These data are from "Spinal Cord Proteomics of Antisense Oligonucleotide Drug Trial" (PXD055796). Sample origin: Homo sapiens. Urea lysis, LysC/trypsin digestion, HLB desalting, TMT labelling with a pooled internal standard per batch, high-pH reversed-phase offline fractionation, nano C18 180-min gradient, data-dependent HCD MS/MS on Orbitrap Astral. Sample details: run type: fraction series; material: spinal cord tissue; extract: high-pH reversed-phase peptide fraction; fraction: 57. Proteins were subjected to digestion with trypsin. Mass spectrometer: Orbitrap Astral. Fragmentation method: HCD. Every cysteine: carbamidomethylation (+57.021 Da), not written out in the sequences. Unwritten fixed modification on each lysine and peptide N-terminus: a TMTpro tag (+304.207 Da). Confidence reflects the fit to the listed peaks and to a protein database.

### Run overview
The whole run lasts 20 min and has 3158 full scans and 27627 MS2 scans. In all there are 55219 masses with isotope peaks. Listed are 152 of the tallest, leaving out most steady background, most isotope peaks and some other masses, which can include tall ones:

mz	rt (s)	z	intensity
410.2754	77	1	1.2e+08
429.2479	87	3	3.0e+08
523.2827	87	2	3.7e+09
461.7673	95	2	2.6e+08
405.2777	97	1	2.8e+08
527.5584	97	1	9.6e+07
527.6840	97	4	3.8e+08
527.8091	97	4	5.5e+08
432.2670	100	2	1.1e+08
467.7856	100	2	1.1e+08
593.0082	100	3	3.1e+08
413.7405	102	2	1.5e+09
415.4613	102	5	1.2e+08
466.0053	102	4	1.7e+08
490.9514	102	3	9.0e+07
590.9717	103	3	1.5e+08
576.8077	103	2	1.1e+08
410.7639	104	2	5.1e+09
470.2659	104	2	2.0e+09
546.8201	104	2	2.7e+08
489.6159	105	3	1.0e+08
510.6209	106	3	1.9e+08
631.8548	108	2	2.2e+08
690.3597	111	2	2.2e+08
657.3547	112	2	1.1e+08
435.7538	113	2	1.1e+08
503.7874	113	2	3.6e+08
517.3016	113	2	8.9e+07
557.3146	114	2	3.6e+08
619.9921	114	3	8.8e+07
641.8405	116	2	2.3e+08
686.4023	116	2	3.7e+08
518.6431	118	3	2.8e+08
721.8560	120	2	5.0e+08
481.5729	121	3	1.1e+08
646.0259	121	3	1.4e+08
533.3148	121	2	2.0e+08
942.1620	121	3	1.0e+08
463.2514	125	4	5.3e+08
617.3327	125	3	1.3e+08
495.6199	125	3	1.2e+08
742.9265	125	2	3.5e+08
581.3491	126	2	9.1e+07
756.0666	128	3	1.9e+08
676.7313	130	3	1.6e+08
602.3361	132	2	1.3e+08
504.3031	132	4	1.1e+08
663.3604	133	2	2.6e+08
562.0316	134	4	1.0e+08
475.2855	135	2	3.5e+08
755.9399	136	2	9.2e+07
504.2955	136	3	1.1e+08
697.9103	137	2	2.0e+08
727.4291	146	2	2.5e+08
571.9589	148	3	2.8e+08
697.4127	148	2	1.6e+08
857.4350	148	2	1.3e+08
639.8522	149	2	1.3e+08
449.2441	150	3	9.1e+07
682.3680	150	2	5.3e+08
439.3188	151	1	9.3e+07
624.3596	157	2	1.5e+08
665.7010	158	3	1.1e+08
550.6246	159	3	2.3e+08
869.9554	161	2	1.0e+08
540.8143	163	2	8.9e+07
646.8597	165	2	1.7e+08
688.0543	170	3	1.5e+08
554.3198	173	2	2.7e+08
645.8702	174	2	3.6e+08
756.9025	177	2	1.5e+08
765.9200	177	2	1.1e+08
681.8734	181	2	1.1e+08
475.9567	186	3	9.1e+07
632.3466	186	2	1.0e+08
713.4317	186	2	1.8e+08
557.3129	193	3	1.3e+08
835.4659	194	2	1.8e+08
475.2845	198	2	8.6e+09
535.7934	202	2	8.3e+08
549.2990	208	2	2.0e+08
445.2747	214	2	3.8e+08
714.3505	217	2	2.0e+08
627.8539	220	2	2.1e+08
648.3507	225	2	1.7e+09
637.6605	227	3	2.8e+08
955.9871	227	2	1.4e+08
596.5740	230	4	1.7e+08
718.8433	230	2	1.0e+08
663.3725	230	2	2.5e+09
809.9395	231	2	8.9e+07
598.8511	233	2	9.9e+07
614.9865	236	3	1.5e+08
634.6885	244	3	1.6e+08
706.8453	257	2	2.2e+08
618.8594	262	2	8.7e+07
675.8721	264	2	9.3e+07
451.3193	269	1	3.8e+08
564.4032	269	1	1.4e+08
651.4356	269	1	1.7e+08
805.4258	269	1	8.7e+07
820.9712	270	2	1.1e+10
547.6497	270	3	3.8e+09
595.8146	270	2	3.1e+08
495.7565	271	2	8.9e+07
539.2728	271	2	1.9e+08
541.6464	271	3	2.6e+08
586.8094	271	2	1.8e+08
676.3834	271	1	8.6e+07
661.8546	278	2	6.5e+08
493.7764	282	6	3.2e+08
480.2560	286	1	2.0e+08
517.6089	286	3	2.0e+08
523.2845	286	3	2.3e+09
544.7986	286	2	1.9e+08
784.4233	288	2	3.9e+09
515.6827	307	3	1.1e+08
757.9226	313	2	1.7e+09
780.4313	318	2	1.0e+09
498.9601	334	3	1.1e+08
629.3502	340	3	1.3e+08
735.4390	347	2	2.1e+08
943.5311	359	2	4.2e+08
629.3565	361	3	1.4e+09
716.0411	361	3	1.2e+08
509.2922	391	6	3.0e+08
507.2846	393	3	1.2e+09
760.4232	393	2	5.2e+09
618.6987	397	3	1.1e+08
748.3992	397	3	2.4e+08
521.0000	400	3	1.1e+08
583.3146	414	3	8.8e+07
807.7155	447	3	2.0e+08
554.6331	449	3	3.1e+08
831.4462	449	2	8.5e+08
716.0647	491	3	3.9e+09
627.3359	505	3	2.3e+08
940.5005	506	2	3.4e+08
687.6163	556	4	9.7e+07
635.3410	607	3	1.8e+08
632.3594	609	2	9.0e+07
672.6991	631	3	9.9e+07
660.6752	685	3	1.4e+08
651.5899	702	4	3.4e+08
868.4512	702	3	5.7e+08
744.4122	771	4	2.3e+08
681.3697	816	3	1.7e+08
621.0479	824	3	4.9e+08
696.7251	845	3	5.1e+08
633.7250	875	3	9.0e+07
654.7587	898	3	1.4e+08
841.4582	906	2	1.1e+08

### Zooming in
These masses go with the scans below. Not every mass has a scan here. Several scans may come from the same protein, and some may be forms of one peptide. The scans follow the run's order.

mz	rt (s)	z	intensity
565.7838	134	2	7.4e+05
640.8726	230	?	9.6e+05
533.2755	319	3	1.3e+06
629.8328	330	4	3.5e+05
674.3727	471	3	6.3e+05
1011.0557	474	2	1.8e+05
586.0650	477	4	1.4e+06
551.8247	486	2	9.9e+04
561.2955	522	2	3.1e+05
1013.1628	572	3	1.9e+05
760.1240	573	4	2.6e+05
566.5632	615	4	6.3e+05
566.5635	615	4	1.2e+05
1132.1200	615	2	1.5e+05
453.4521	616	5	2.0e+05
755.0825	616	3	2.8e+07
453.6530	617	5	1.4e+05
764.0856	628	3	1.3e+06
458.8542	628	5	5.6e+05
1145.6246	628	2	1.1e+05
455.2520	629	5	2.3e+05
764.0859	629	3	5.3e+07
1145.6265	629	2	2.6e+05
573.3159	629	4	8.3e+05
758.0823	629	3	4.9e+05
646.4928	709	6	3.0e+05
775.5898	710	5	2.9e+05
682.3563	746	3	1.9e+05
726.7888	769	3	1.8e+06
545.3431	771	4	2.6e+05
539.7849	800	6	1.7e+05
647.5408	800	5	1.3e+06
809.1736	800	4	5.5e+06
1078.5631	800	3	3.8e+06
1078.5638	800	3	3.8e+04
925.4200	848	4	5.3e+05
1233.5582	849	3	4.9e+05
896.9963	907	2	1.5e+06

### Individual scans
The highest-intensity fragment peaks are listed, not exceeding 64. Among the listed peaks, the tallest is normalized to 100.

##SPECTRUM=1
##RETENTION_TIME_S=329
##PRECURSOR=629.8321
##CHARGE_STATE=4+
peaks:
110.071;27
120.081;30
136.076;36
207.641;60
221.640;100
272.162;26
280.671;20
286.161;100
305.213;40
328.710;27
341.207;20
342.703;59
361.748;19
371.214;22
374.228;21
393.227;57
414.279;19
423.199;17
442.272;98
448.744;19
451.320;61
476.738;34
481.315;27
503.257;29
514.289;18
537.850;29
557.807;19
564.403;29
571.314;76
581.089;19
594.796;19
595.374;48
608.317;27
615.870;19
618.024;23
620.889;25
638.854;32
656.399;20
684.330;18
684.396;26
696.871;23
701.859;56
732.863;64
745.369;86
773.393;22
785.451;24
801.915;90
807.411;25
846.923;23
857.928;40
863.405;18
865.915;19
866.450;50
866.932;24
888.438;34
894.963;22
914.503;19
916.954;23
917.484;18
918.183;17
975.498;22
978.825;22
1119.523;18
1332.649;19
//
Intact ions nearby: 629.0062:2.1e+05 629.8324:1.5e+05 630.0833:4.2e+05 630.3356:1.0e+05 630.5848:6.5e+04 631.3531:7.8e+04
Annotation: 451.320 is y1, 595.374 is y3, 701.859 is y10++, 745.369 is y11++, 801.915 is y12++, 916.954 is y14++, 442.272 is b1, 221.640 is b1++, 571.314 is b2, 286.161 is b2++, 684.396 is b3, 342.703 is b3++, 785.451 is b4, 393.227 is b4++, 514.289 is b6++, 557.807 is b7++, 732.863 is b10++, 846.923 is b12++, 857.928 is y13-NH3++, 448.744 is b5-H2O++, 773.393 is b11-H2O++, 888.438 is b13-H2O++, 414.279 is a1, 656.399 is a3, 110.071 is H immonium, 305.213 is intact tag
Best candidate: HELTEISNVDVETQSGK + a sodium ion in place of a proton (+21.982 Da) (site open)
Conf.: highly likely, 90%

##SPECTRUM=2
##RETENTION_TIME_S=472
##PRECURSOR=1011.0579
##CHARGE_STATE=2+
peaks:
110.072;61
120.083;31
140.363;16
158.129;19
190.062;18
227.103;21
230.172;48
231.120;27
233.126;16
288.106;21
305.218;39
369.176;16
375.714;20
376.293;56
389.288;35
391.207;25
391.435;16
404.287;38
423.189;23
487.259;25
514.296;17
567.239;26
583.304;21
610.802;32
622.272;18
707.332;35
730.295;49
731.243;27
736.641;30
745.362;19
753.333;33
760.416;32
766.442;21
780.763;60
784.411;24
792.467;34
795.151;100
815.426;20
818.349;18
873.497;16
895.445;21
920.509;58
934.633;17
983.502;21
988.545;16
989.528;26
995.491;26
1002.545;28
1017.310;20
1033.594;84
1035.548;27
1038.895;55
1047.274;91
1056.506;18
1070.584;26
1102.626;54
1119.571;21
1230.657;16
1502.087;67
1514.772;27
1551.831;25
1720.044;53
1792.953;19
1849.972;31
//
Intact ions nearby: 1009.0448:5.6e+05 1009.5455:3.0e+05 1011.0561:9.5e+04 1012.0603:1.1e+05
Annotation: 920.509 is y6, 1033.594 is y7, 404.287 is b1, 760.416 is b5, 873.497 is b6, 988.545 is b7, 1230.657 is b9, 376.293 is a1, 1002.545 is precursor-NH3++, 305.218 is intact tag
Best candidate: VSGPDIDIEGPEGK
Conf.: about even, 55%

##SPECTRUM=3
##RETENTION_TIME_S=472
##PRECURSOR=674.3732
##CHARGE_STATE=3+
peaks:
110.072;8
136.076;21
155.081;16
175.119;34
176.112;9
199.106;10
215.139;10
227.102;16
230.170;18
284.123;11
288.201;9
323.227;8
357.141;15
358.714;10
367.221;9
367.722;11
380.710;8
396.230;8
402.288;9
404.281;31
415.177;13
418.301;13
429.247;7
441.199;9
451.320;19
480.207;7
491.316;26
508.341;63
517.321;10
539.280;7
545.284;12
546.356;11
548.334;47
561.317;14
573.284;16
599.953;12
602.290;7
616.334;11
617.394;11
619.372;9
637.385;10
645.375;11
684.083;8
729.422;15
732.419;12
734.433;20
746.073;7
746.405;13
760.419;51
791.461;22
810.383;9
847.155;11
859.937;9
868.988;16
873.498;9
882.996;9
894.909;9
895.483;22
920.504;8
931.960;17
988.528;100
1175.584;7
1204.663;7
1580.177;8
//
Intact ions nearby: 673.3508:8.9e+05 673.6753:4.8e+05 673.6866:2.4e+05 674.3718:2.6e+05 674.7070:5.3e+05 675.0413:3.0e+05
Annotation: 451.320 is y1, 508.341 is y2, 637.385 is y3, 734.433 is y4, 367.722 is y4++, 791.461 is y5, 396.230 is y5++, 920.504 is y6, 404.281 is b1, 491.316 is b2, 548.334 is b3, 760.419 is b5, 873.498 is b6, 988.528 is b7, 619.372 is y3-H2O, 358.714 is y4-H2O++, 732.419 is a5, 155.081 is int. GP, 199.106 is int. PE-CO, 227.102 is int. PE, 284.123 is int. EGP, 357.141 is int. SGPD, 441.199 is int. PDID
Best candidate: VSGPDIDIEGPEGK
Conf.: almost certain, 99%

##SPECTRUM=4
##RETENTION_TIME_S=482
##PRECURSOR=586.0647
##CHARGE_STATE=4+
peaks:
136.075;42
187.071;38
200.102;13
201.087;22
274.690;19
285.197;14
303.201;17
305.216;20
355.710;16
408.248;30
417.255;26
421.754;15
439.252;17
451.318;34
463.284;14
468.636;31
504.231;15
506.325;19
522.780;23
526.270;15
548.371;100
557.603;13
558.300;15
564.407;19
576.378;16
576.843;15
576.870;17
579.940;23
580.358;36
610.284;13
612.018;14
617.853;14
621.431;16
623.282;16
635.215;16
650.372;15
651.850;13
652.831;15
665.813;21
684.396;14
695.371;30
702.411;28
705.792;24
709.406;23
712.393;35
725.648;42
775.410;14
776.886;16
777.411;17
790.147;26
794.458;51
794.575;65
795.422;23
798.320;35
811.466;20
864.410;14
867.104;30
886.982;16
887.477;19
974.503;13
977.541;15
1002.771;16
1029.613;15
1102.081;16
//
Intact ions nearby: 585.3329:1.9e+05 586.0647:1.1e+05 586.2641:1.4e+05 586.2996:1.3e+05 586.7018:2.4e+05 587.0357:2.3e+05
Annotation: 451.318 is y1, 548.371 is y2, 274.690 is y2++, 463.284 is b2, 576.378 is b3, 652.831 is y10-H2O++, 974.503 is y17-H2O++, 702.411 is b5-H2O, 305.216 is intact tag
Best candidate: ASLGSLEGEAEAEASSPK
Conf.: about even, 60%

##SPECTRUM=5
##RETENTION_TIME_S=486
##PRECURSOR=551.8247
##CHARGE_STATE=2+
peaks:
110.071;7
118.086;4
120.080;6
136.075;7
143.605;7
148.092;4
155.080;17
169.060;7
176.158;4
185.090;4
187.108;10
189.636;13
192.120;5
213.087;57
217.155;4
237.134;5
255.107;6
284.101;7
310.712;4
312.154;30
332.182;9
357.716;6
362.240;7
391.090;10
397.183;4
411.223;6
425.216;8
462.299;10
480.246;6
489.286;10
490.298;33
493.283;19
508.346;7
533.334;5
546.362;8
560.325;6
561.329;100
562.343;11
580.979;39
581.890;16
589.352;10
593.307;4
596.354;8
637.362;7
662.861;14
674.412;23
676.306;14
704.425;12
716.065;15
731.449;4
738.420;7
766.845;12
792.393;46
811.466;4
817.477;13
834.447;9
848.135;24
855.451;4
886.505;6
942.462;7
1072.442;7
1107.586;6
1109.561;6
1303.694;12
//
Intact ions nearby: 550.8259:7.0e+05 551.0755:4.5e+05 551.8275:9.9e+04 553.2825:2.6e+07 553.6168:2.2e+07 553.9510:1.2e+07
Annotation: 118.086 is y1, 217.155 is y2, 332.182 is y3, 362.240 is b1, 490.298 is b2, 561.329 is b3, 674.412 is b4, 886.505 is b6, 411.223 is y4-H2O, 462.299 is a2, 533.334 is a3, 312.154 is int. PDV
Best candidate: GQALPDVV
Conf.: almost certain, 99%

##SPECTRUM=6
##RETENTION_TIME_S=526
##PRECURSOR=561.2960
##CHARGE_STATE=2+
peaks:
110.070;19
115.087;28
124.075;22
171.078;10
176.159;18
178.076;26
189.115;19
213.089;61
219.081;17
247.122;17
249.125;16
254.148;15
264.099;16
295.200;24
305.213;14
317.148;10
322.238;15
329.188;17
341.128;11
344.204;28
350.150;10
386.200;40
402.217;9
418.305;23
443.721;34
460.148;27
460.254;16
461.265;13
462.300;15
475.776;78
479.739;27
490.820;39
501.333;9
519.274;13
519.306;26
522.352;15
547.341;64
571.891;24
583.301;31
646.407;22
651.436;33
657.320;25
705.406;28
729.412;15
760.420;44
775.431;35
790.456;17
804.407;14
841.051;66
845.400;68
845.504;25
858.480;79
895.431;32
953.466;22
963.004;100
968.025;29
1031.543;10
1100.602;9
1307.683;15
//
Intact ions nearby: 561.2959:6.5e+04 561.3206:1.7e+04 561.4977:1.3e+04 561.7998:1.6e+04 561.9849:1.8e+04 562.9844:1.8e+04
Annotation: 264.099 is y2, 418.305 is b1, 547.341 is b2, 646.407 is b3, 858.480 is b5, 305.213 is intact tag
Best candidate: LEVPDMN
Conf.: less likely, 30%

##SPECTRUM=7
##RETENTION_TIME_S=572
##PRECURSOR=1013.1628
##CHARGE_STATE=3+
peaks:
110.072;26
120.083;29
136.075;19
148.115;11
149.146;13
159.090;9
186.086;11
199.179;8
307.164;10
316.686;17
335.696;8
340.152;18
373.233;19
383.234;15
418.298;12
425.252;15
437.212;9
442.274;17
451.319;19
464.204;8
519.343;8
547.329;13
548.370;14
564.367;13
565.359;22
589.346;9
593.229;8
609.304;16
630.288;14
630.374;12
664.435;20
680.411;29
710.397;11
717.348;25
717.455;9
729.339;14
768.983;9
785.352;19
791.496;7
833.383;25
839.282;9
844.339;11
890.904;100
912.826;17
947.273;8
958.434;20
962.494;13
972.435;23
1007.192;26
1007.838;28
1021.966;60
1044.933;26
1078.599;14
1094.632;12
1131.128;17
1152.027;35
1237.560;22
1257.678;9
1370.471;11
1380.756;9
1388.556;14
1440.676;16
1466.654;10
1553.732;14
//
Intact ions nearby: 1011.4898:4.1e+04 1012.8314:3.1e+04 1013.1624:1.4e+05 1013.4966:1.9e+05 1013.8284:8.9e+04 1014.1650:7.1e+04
Annotation: 451.319 is y1, 565.359 is y2, 664.435 is y3, 1094.632 is y7, 1257.678 is y8, 418.298 is b1, 833.383 is b12++, 890.904 is b13++, 972.435 is b14++, 1021.966 is b15++, 1152.027 is b17++, 717.455 is y4-H2O, 425.252 is y5-NH3++, 136.075 is Y immonium
Best candidate: LRGDDEEGECSIDYVEMAVNK
Conf.: highly likely, 90%

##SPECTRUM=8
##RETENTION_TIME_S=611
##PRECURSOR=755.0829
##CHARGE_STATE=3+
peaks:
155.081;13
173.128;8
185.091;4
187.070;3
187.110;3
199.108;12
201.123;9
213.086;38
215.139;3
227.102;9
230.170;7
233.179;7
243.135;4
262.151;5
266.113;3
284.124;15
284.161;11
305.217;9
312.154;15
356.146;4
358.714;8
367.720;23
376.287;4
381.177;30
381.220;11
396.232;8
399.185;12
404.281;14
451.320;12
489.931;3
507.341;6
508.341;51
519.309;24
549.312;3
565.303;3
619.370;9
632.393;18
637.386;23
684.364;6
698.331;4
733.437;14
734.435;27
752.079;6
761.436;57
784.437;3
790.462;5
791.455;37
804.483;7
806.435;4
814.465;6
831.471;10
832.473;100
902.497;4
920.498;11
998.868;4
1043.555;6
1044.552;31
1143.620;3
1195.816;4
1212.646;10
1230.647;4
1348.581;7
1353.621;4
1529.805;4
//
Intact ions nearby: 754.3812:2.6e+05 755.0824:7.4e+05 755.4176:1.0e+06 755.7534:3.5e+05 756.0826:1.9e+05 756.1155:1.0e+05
Annotation: 451.320 is y1, 508.341 is y2, 637.386 is y3, 734.435 is y4, 367.720 is y4++, 791.455 is y5, 396.232 is y5++, 920.498 is y6, 404.281 is b1, 519.309 is b2, 632.393 is b3, 761.436 is b4, 832.473 is b5, 1044.552 is b7, 1143.620 is b8, 1230.647 is b9, 1529.805 is b12, 619.370 is y3-H2O, 358.714 is y4-H2O++, 902.497 is y6-H2O, 814.465 is b5-H2O, 1212.646 is b9-H2O, 376.287 is a1, 733.437 is a4, 804.483 is a5, 155.081 is int. GP, 173.128 is int. SL-CO, 185.091 is int. PD-CO, 187.070 is int. EG, 199.108 is int. PE-CO, 201.123 is int. SL, 213.086 is int. PD, 215.139 is int. IE-CO, 227.102 is int. PE, 243.135 is int. IE, 284.124 is int. APD, 312.154 is int. PDV, 399.185 is int. PDVS, 305.217 is intact tag
Best candidate: VDIEAPDVSLEGPEGK
Conf.: almost certain, 99%

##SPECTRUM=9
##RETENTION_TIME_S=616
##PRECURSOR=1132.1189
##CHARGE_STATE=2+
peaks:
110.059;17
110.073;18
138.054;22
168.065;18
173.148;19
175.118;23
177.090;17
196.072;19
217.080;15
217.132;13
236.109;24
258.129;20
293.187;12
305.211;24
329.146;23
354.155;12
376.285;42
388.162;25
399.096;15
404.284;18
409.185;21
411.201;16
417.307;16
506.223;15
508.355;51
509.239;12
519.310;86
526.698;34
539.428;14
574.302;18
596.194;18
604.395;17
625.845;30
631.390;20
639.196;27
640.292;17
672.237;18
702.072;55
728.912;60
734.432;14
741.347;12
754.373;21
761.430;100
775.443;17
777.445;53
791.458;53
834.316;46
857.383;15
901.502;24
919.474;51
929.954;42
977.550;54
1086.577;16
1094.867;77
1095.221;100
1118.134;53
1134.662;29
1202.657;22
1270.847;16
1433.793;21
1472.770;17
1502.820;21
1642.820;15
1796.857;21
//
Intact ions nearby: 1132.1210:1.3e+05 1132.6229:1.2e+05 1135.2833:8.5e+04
The same neutral mass as scan 8, at another charge and at about the same time. Shared peaks include scan 8's b1, b2, b4, y4 and y5.
Annotation: 734.432 is y4, 791.458 is y5, 1502.820 is y12, 404.284 is b1, 519.310 is b2, 761.430 is b4, 1472.770 is b11, 1202.657 is y9-NH3, 376.285 is a1, 604.395 is a3
Best candidate: VDIEAPDVSLEGPEGK
Conf.: highly likely, 90%

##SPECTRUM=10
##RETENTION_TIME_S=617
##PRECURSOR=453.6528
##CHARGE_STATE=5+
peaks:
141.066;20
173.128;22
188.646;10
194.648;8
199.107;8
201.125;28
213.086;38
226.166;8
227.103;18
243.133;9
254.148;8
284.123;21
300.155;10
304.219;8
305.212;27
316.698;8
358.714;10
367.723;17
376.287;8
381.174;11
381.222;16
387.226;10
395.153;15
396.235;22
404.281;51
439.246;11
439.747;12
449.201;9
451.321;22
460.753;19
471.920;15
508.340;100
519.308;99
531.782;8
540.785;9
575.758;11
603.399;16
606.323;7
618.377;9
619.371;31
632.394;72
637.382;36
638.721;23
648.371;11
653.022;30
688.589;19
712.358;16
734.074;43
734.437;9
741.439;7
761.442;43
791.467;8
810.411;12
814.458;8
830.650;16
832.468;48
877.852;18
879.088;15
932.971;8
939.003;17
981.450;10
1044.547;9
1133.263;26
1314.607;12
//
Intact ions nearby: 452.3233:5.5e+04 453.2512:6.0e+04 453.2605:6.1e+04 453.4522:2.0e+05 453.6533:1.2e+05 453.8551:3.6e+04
Annotation: 451.321 is y1, 226.166 is y1++, 508.340 is y2, 637.382 is y3, 734.437 is y4, 367.723 is y4++, 791.467 is y5, 396.235 is y5++, 460.753 is y6++, 404.281 is b1, 519.308 is b2, 632.394 is b3, 761.442 is b4, 832.468 is b5, 1044.547 is b7, 619.371 is y3-H2O, 358.714 is y4-H2O++, 387.226 is y5-H2O++, 814.458 is b5-H2O, 376.287 is a1, 173.128 is int. SL-CO, 199.107 is int. PE-CO, 201.125 is int. SL, 213.086 is int. PD, 227.103 is int. PE, 243.133 is int. IE, 284.123 is int. APD, 300.155 is int. LEG, 305.212 is intact tag
Best candidate: VDIEAPDVSLEGPEGK at M+1
Conf.: almost certain, 99%

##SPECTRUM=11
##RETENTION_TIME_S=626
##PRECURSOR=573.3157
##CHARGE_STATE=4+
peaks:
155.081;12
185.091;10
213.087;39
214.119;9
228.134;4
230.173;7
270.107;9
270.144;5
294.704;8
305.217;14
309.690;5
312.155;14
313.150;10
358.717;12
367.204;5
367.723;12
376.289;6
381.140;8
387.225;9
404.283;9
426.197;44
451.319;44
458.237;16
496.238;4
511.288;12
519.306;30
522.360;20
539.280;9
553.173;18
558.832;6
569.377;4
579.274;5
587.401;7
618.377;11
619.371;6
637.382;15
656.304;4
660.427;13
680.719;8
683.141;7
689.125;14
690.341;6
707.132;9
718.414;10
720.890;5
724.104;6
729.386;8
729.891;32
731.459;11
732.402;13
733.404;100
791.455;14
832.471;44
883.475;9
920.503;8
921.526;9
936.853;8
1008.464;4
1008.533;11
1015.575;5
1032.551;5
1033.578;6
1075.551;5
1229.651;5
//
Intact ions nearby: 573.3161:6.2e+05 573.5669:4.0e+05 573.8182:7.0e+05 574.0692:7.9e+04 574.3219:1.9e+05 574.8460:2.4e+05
Annotation: 451.319 is y1, 522.360 is y2, 637.382 is y3, 367.723 is y4++, 791.455 is y5, 920.503 is y6, 1033.578 is y7, 729.891 is y11++, 404.283 is b1, 519.306 is b2, 618.377 is b3, 733.404 is b4, 832.471 is b5, 619.371 is y3-H2O, 358.717 is y4-H2O++, 387.225 is y5-H2O++, 1015.575 is y7-H2O, 1229.651 is y9-NH3, 720.890 is y11-H2O++, 376.289 is a1, 155.081 is int. GP, 185.091 is int. PD-CO, 213.087 is int. PD, 214.119 is int. VN, 228.134 is int. NI, 270.107 is int. GPD, 312.155 is int. DVP, 426.197 is int. PDVN, 539.280 is int. PDVNI, 305.217 is intact tag
Best candidate: VDVDVPDVNIEGPDAK
Conf.: almost certain, 99%

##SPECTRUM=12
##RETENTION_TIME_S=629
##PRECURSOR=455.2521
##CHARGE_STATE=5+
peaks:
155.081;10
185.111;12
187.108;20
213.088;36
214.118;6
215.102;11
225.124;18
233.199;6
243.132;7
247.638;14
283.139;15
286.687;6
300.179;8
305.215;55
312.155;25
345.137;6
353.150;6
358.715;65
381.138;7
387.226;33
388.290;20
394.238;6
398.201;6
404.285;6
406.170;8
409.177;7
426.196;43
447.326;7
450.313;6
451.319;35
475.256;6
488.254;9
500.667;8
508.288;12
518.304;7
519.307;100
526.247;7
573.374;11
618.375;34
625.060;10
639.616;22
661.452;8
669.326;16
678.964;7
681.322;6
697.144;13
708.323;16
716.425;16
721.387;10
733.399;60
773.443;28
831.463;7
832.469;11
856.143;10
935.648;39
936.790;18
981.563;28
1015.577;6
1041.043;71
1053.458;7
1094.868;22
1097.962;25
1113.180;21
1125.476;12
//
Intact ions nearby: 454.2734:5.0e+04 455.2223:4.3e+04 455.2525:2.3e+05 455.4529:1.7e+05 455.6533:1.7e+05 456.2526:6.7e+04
Relative to scan 11, the neutral mass is about 18.01 Da lighter. Shared peaks include that scan's b1, b2, b3, b4, b5 and y1. Moved by the same mass, divided by the ion's charge: that scan's y4++ to 358.715, y5 to 773.443, y7 to 1015.577.
Annotation: 451.319 is y1, 716.425 is y4, 358.715 is y4++, 773.443 is y5, 387.226 is y5++, 1015.577 is y7, 508.288 is y7++, 404.285 is b1, 519.307 is b2, 618.375 is b3, 733.399 is b4, 832.469 is b5, 312.155 is int. DVP, 381.138 is int. EGPD(-18.01), 426.196 is int. PDVN, 305.215 is intact tag
Best candidate: VDVDVPDVNIEGPD(-18.01)AK
Conf.: highly likely, 85%

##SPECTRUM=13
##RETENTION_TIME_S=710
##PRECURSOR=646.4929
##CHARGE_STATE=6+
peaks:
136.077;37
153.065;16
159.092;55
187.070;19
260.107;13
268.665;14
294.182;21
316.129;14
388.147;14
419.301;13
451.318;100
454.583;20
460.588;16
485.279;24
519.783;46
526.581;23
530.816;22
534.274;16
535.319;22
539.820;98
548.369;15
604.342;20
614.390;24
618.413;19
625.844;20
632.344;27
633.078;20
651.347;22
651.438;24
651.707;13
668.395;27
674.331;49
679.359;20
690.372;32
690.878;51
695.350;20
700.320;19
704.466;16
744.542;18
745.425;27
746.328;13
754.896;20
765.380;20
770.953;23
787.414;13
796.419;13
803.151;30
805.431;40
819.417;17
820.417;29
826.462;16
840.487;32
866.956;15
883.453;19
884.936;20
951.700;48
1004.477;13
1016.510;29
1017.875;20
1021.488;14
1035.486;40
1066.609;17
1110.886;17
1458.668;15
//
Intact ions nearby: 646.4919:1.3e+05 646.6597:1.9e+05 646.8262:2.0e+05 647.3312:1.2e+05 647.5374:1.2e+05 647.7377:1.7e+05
Annotation: 451.318 is y1, 614.390 is y2, 840.487 is y4, 539.820 is b4++, 690.372 is b6++, 754.896 is b7++, 819.417 is b8++, 884.936 is b9++, 1035.486 is b12++, 530.816 is b4-H2O++, 294.182 is int. PPV, 535.319 is int. PPVIQ, 136.077 is Y immonium, 159.092 is W immonium, 690.878 is b6++ M+1
Best candidate: KPEDWDEEMDGEWEPPVIQNPEYK at M+1
Conf.: highly likely, 85%

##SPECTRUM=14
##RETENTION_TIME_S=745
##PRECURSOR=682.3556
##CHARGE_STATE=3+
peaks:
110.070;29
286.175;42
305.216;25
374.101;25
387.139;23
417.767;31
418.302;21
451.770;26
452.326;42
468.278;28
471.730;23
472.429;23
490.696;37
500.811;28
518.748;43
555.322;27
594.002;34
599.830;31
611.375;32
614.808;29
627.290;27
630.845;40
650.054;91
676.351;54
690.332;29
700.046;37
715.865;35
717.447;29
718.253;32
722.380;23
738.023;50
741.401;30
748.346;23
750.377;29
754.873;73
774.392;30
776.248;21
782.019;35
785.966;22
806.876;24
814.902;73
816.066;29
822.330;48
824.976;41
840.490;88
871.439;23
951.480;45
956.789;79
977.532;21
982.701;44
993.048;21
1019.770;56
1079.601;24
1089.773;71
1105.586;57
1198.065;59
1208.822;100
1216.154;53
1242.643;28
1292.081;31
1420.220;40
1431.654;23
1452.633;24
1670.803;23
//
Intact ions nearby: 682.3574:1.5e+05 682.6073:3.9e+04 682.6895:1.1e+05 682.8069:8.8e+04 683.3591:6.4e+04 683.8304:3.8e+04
Annotation: 418.302 is b1, 717.447 is b4, 977.532 is b6, 1105.586 is b7, 1242.643 is b8, 750.377 is b10++, 814.902 is b11++, 871.439 is b12++, 286.175 is y3-H2O, 676.351 is precursor-H2O+++, 110.070 is H immonium, 305.216 is intact tag
Best candidate: LADLMEQHQEELATI
Conf.: almost certain, 99%

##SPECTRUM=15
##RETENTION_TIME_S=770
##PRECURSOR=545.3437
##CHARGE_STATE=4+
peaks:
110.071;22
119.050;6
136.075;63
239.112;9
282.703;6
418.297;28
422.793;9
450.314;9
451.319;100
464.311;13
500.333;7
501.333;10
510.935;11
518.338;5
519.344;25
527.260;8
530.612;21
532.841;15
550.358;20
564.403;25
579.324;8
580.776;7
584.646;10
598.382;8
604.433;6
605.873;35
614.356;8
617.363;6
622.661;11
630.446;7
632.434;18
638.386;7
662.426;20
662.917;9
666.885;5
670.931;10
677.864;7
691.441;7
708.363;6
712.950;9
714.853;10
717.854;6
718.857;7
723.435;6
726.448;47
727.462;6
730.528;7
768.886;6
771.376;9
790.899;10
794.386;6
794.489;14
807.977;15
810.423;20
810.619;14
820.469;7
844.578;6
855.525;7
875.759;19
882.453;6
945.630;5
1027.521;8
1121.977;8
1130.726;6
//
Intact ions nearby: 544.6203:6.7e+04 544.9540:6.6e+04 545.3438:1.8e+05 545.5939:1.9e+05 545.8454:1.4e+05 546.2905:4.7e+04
Annotation: 451.319 is y1, 564.403 is y2, 282.703 is y2++, 727.462 is y3, 855.525 is y4, 617.363 is y7++, 418.297 is b1, 519.344 is b2, 632.434 is b3, 844.578 is b5, 945.630 is b6, 605.873 is b8++, 662.426 is b9++, 726.448 is b10++, 807.977 is b11++, 501.333 is b2-H2O, 532.841 is b7-H2O++, 604.433 is a3, 239.112 is int. TH, 110.071 is H immonium, 136.075 is Y immonium
Best candidate: ITILVTHQLQYLK
Conf.: almost certain, 99%

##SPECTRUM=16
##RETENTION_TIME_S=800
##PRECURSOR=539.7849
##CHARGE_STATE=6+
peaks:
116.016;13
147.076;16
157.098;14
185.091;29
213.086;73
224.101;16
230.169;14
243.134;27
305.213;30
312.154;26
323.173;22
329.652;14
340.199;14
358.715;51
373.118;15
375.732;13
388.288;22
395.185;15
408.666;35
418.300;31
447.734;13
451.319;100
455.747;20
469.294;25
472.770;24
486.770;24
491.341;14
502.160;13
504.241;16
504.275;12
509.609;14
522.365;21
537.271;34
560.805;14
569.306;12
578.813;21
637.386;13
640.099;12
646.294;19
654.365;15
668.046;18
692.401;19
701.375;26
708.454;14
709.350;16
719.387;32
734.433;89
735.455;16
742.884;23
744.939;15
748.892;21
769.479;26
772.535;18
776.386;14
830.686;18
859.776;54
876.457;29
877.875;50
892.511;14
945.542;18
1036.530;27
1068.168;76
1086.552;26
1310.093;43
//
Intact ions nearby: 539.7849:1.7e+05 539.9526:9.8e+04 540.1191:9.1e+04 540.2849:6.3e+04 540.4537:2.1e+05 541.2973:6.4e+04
Annotation: 451.319 is y1, 522.365 is y2, 637.386 is y3, 734.433 is y4, 447.734 is y5++, 418.300 is b1, 719.387 is b4, 358.715 is y4-H2O++, 876.457 is y5-H2O, 701.375 is b4-H2O, 312.154 is int. VPD, 373.118 is int. CPD, 502.160 is int. ECPD, 305.213 is intact tag
Best candidate: LEGDLTGPSVGVEVPDVELECPDAK
Conf.: highly likely, 90%

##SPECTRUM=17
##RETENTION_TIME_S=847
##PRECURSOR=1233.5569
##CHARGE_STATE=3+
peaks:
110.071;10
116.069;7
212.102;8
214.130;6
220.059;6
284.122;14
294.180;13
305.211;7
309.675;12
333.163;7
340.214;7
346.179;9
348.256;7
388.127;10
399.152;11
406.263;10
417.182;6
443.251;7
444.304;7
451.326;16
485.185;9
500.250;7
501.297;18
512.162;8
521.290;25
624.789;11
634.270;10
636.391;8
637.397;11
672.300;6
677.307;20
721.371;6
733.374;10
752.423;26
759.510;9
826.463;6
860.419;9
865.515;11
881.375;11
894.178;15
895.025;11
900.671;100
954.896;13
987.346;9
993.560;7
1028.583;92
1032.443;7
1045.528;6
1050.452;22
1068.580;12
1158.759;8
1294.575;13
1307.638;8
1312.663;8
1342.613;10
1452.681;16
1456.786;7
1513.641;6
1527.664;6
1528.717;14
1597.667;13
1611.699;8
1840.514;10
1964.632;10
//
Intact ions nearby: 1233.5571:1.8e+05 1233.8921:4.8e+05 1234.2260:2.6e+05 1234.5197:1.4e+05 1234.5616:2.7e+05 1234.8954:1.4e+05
Annotation: 451.326 is y1, 637.397 is y2, 752.423 is y3, 865.515 is y4, 993.560 is y5, 1528.717 is y10, 521.290 is b2, 733.374 is b4, 1050.452 is b7, 1294.575 is b9, 1032.443 is b7-H2O, 305.211 is intact tag
Best candidate: SEPDDSDPFSFDGPEIMGCTGCQIDWK
Conf.: highly likely, 90%

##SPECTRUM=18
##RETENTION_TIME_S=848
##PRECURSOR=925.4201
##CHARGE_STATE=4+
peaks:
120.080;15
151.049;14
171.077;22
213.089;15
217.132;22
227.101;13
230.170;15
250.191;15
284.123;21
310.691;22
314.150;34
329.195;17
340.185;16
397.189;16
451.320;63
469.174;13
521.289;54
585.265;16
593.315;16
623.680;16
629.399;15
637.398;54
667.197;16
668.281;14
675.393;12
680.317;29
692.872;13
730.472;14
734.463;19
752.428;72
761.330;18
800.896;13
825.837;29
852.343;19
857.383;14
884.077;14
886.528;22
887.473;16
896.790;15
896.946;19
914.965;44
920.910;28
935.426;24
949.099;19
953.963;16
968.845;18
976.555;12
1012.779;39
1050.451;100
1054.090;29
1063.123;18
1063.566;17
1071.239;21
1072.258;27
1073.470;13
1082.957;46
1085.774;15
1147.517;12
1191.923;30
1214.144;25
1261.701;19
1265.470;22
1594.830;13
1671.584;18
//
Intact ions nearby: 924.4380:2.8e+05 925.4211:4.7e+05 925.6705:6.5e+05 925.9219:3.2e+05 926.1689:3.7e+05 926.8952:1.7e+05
Same neutral mass as scan 17, at another charge and at about the same time. Shared peaks include scan 17's b2, b7, y1, y2 and y3.
Annotation: 451.320 is y1, 637.398 is y2, 752.428 is y3, 521.289 is b2, 935.426 is b6, 1050.451 is b7, 1147.517 is b8, 310.691 is y2-NH3++, 976.555 is y5-NH3, 920.910 is precursor-H2O++++, 284.123 is int. GPE, 340.185 is int. PEI, 120.080 is F immonium
Best candidate: SEPDDSDPFSFDGPEIMGCTGCQIDWK
Conf.: highly likely, 90%

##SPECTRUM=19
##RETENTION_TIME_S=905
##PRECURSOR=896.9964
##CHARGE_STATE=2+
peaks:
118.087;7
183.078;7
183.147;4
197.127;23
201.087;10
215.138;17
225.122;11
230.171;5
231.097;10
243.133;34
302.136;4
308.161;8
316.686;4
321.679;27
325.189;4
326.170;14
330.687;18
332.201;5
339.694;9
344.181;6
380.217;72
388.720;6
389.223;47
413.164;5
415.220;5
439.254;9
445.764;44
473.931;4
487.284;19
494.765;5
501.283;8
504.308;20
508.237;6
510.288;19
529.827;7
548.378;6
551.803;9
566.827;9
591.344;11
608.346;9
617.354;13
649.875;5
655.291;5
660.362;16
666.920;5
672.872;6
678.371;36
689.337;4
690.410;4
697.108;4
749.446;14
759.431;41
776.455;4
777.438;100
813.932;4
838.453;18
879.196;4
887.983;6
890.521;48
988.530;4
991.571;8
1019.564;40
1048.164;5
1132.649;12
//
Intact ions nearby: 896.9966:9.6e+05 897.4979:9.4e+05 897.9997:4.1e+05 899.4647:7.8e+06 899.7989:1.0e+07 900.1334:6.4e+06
Annotation: 118.087 is y1, 504.308 is b3, 591.344 is b4, 678.371 is b5, 777.438 is b6, 890.521 is b7, 1019.564 is b8, 1132.649 is b9, 660.362 is b5-H2O, 759.431 is b6-H2O, 749.446 is a6, 991.571 is a8, 887.983 is precursor-H2O++, 302.136 is int. TEA, 326.170 is int. ELT-H2O, 344.181 is int. ELT, 415.220 is int. LTEA
Best candidate: GAASSVLELTEAELV
Conf.: almost certain, 99%

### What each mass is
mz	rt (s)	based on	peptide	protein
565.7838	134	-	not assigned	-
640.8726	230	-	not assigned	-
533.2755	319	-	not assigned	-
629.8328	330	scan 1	HELTEISNVDVETQSGK, carrying a sodium ion in place of a proton (+21.982 Da) at an undetermined site	AHNAK
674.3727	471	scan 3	VSGPDIDIEGPEGK	AHNAK
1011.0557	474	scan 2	VSGPDIDIEGPEGK (uncertain)	AHNAK, if the peptide is right
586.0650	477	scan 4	ASLGSLEGEAEAEASSPK (uncertain)	AHNAK, if the peptide is right
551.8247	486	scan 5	GQALPDVV	ALDH1L1
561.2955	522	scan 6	LEVPDMN (only a guess)	AHNAK, if the peptide is right
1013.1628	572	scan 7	LRGDDEEGECSIDYVEMAVNK	ALDH1L1
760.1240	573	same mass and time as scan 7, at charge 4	LRGDDEEGECSIDYVEMAVNK	ALDH1L1
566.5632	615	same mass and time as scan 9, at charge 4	VDIEAPDVSLEGPEGK	AHNAK
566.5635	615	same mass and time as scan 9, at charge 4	VDIEAPDVSLEGPEGK	AHNAK
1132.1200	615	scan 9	VDIEAPDVSLEGPEGK	AHNAK
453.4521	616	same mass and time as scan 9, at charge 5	VDIEAPDVSLEGPEGK	AHNAK
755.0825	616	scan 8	VDIEAPDVSLEGPEGK	AHNAK
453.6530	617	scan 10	VDIEAPDVSLEGPEGK at M+1	AHNAK
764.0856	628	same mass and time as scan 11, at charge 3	VDVDVPDVNIEGPDAK	AHNAK
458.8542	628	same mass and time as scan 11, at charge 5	VDVDVPDVNIEGPDAK	AHNAK
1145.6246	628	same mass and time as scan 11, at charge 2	VDVDVPDVNIEGPDAK	AHNAK
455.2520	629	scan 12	VDVDVPDVNIEGPD(-18.01)AK	AHNAK
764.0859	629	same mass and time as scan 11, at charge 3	VDVDVPDVNIEGPDAK	AHNAK
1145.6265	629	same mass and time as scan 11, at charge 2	VDVDVPDVNIEGPDAK	AHNAK
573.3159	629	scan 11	VDVDVPDVNIEGPDAK	AHNAK
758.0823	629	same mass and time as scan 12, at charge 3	VDVDVPDVNIEGPD(-18.01)AK	AHNAK
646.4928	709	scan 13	KPEDWDEEMDGEWEPPVIQNPEYK at M+1	CALR
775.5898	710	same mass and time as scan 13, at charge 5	KPEDWDEEMDGEWEPPVIQNPEYK at M+1	CALR
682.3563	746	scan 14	LADLMEQHQEELATI	ALDH1L1
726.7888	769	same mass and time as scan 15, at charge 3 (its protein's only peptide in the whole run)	ITILVTHQLQYLK	ABCC4 (rests on one peptide)
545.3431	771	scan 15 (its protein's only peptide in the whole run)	ITILVTHQLQYLK	ABCC4 (rests on one peptide)
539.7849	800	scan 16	LEGDLTGPSVGVEVPDVELECPDAK	AHNAK
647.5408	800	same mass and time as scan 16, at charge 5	LEGDLTGPSVGVEVPDVELECPDAK	AHNAK
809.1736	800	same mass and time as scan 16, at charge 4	LEGDLTGPSVGVEVPDVELECPDAK	AHNAK
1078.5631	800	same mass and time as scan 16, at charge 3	LEGDLTGPSVGVEVPDVELECPDAK	AHNAK
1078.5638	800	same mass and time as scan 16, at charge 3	LEGDLTGPSVGVEVPDVELECPDAK	AHNAK
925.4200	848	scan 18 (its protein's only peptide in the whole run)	SEPDDSDPFSFDGPEIMGCTGCQIDWK	NAP1L1 (rests on one peptide)
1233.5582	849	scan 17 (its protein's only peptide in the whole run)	SEPDDSDPFSFDGPEIMGCTGCQIDWK	NAP1L1 (rests on one peptide)
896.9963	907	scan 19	GAASSVLELTEAELV	ALDH1L1

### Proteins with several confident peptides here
- Scans 1, 3, 8, 9, 10, 11, 12 and 16: 5 peptides of Neuroblast differentiation-associated protein AHNAK (AHNAK, Q09666). These scans cover residues 187-203, 1162-1177, 1880-1904, 2422-2435 and 3186-3201 of its 5890 residues. Scans 2, 4 and 6 may belong here too.
- Scans 5, 7, 14 and 19: 4 peptides of Cytosolic 10-formyltetrahydrofolate dehydrogenase (ALDH1L1, O75891). These scans cover residues 63-70, 308-322, 395-415 and 492-506 of its 902 residues.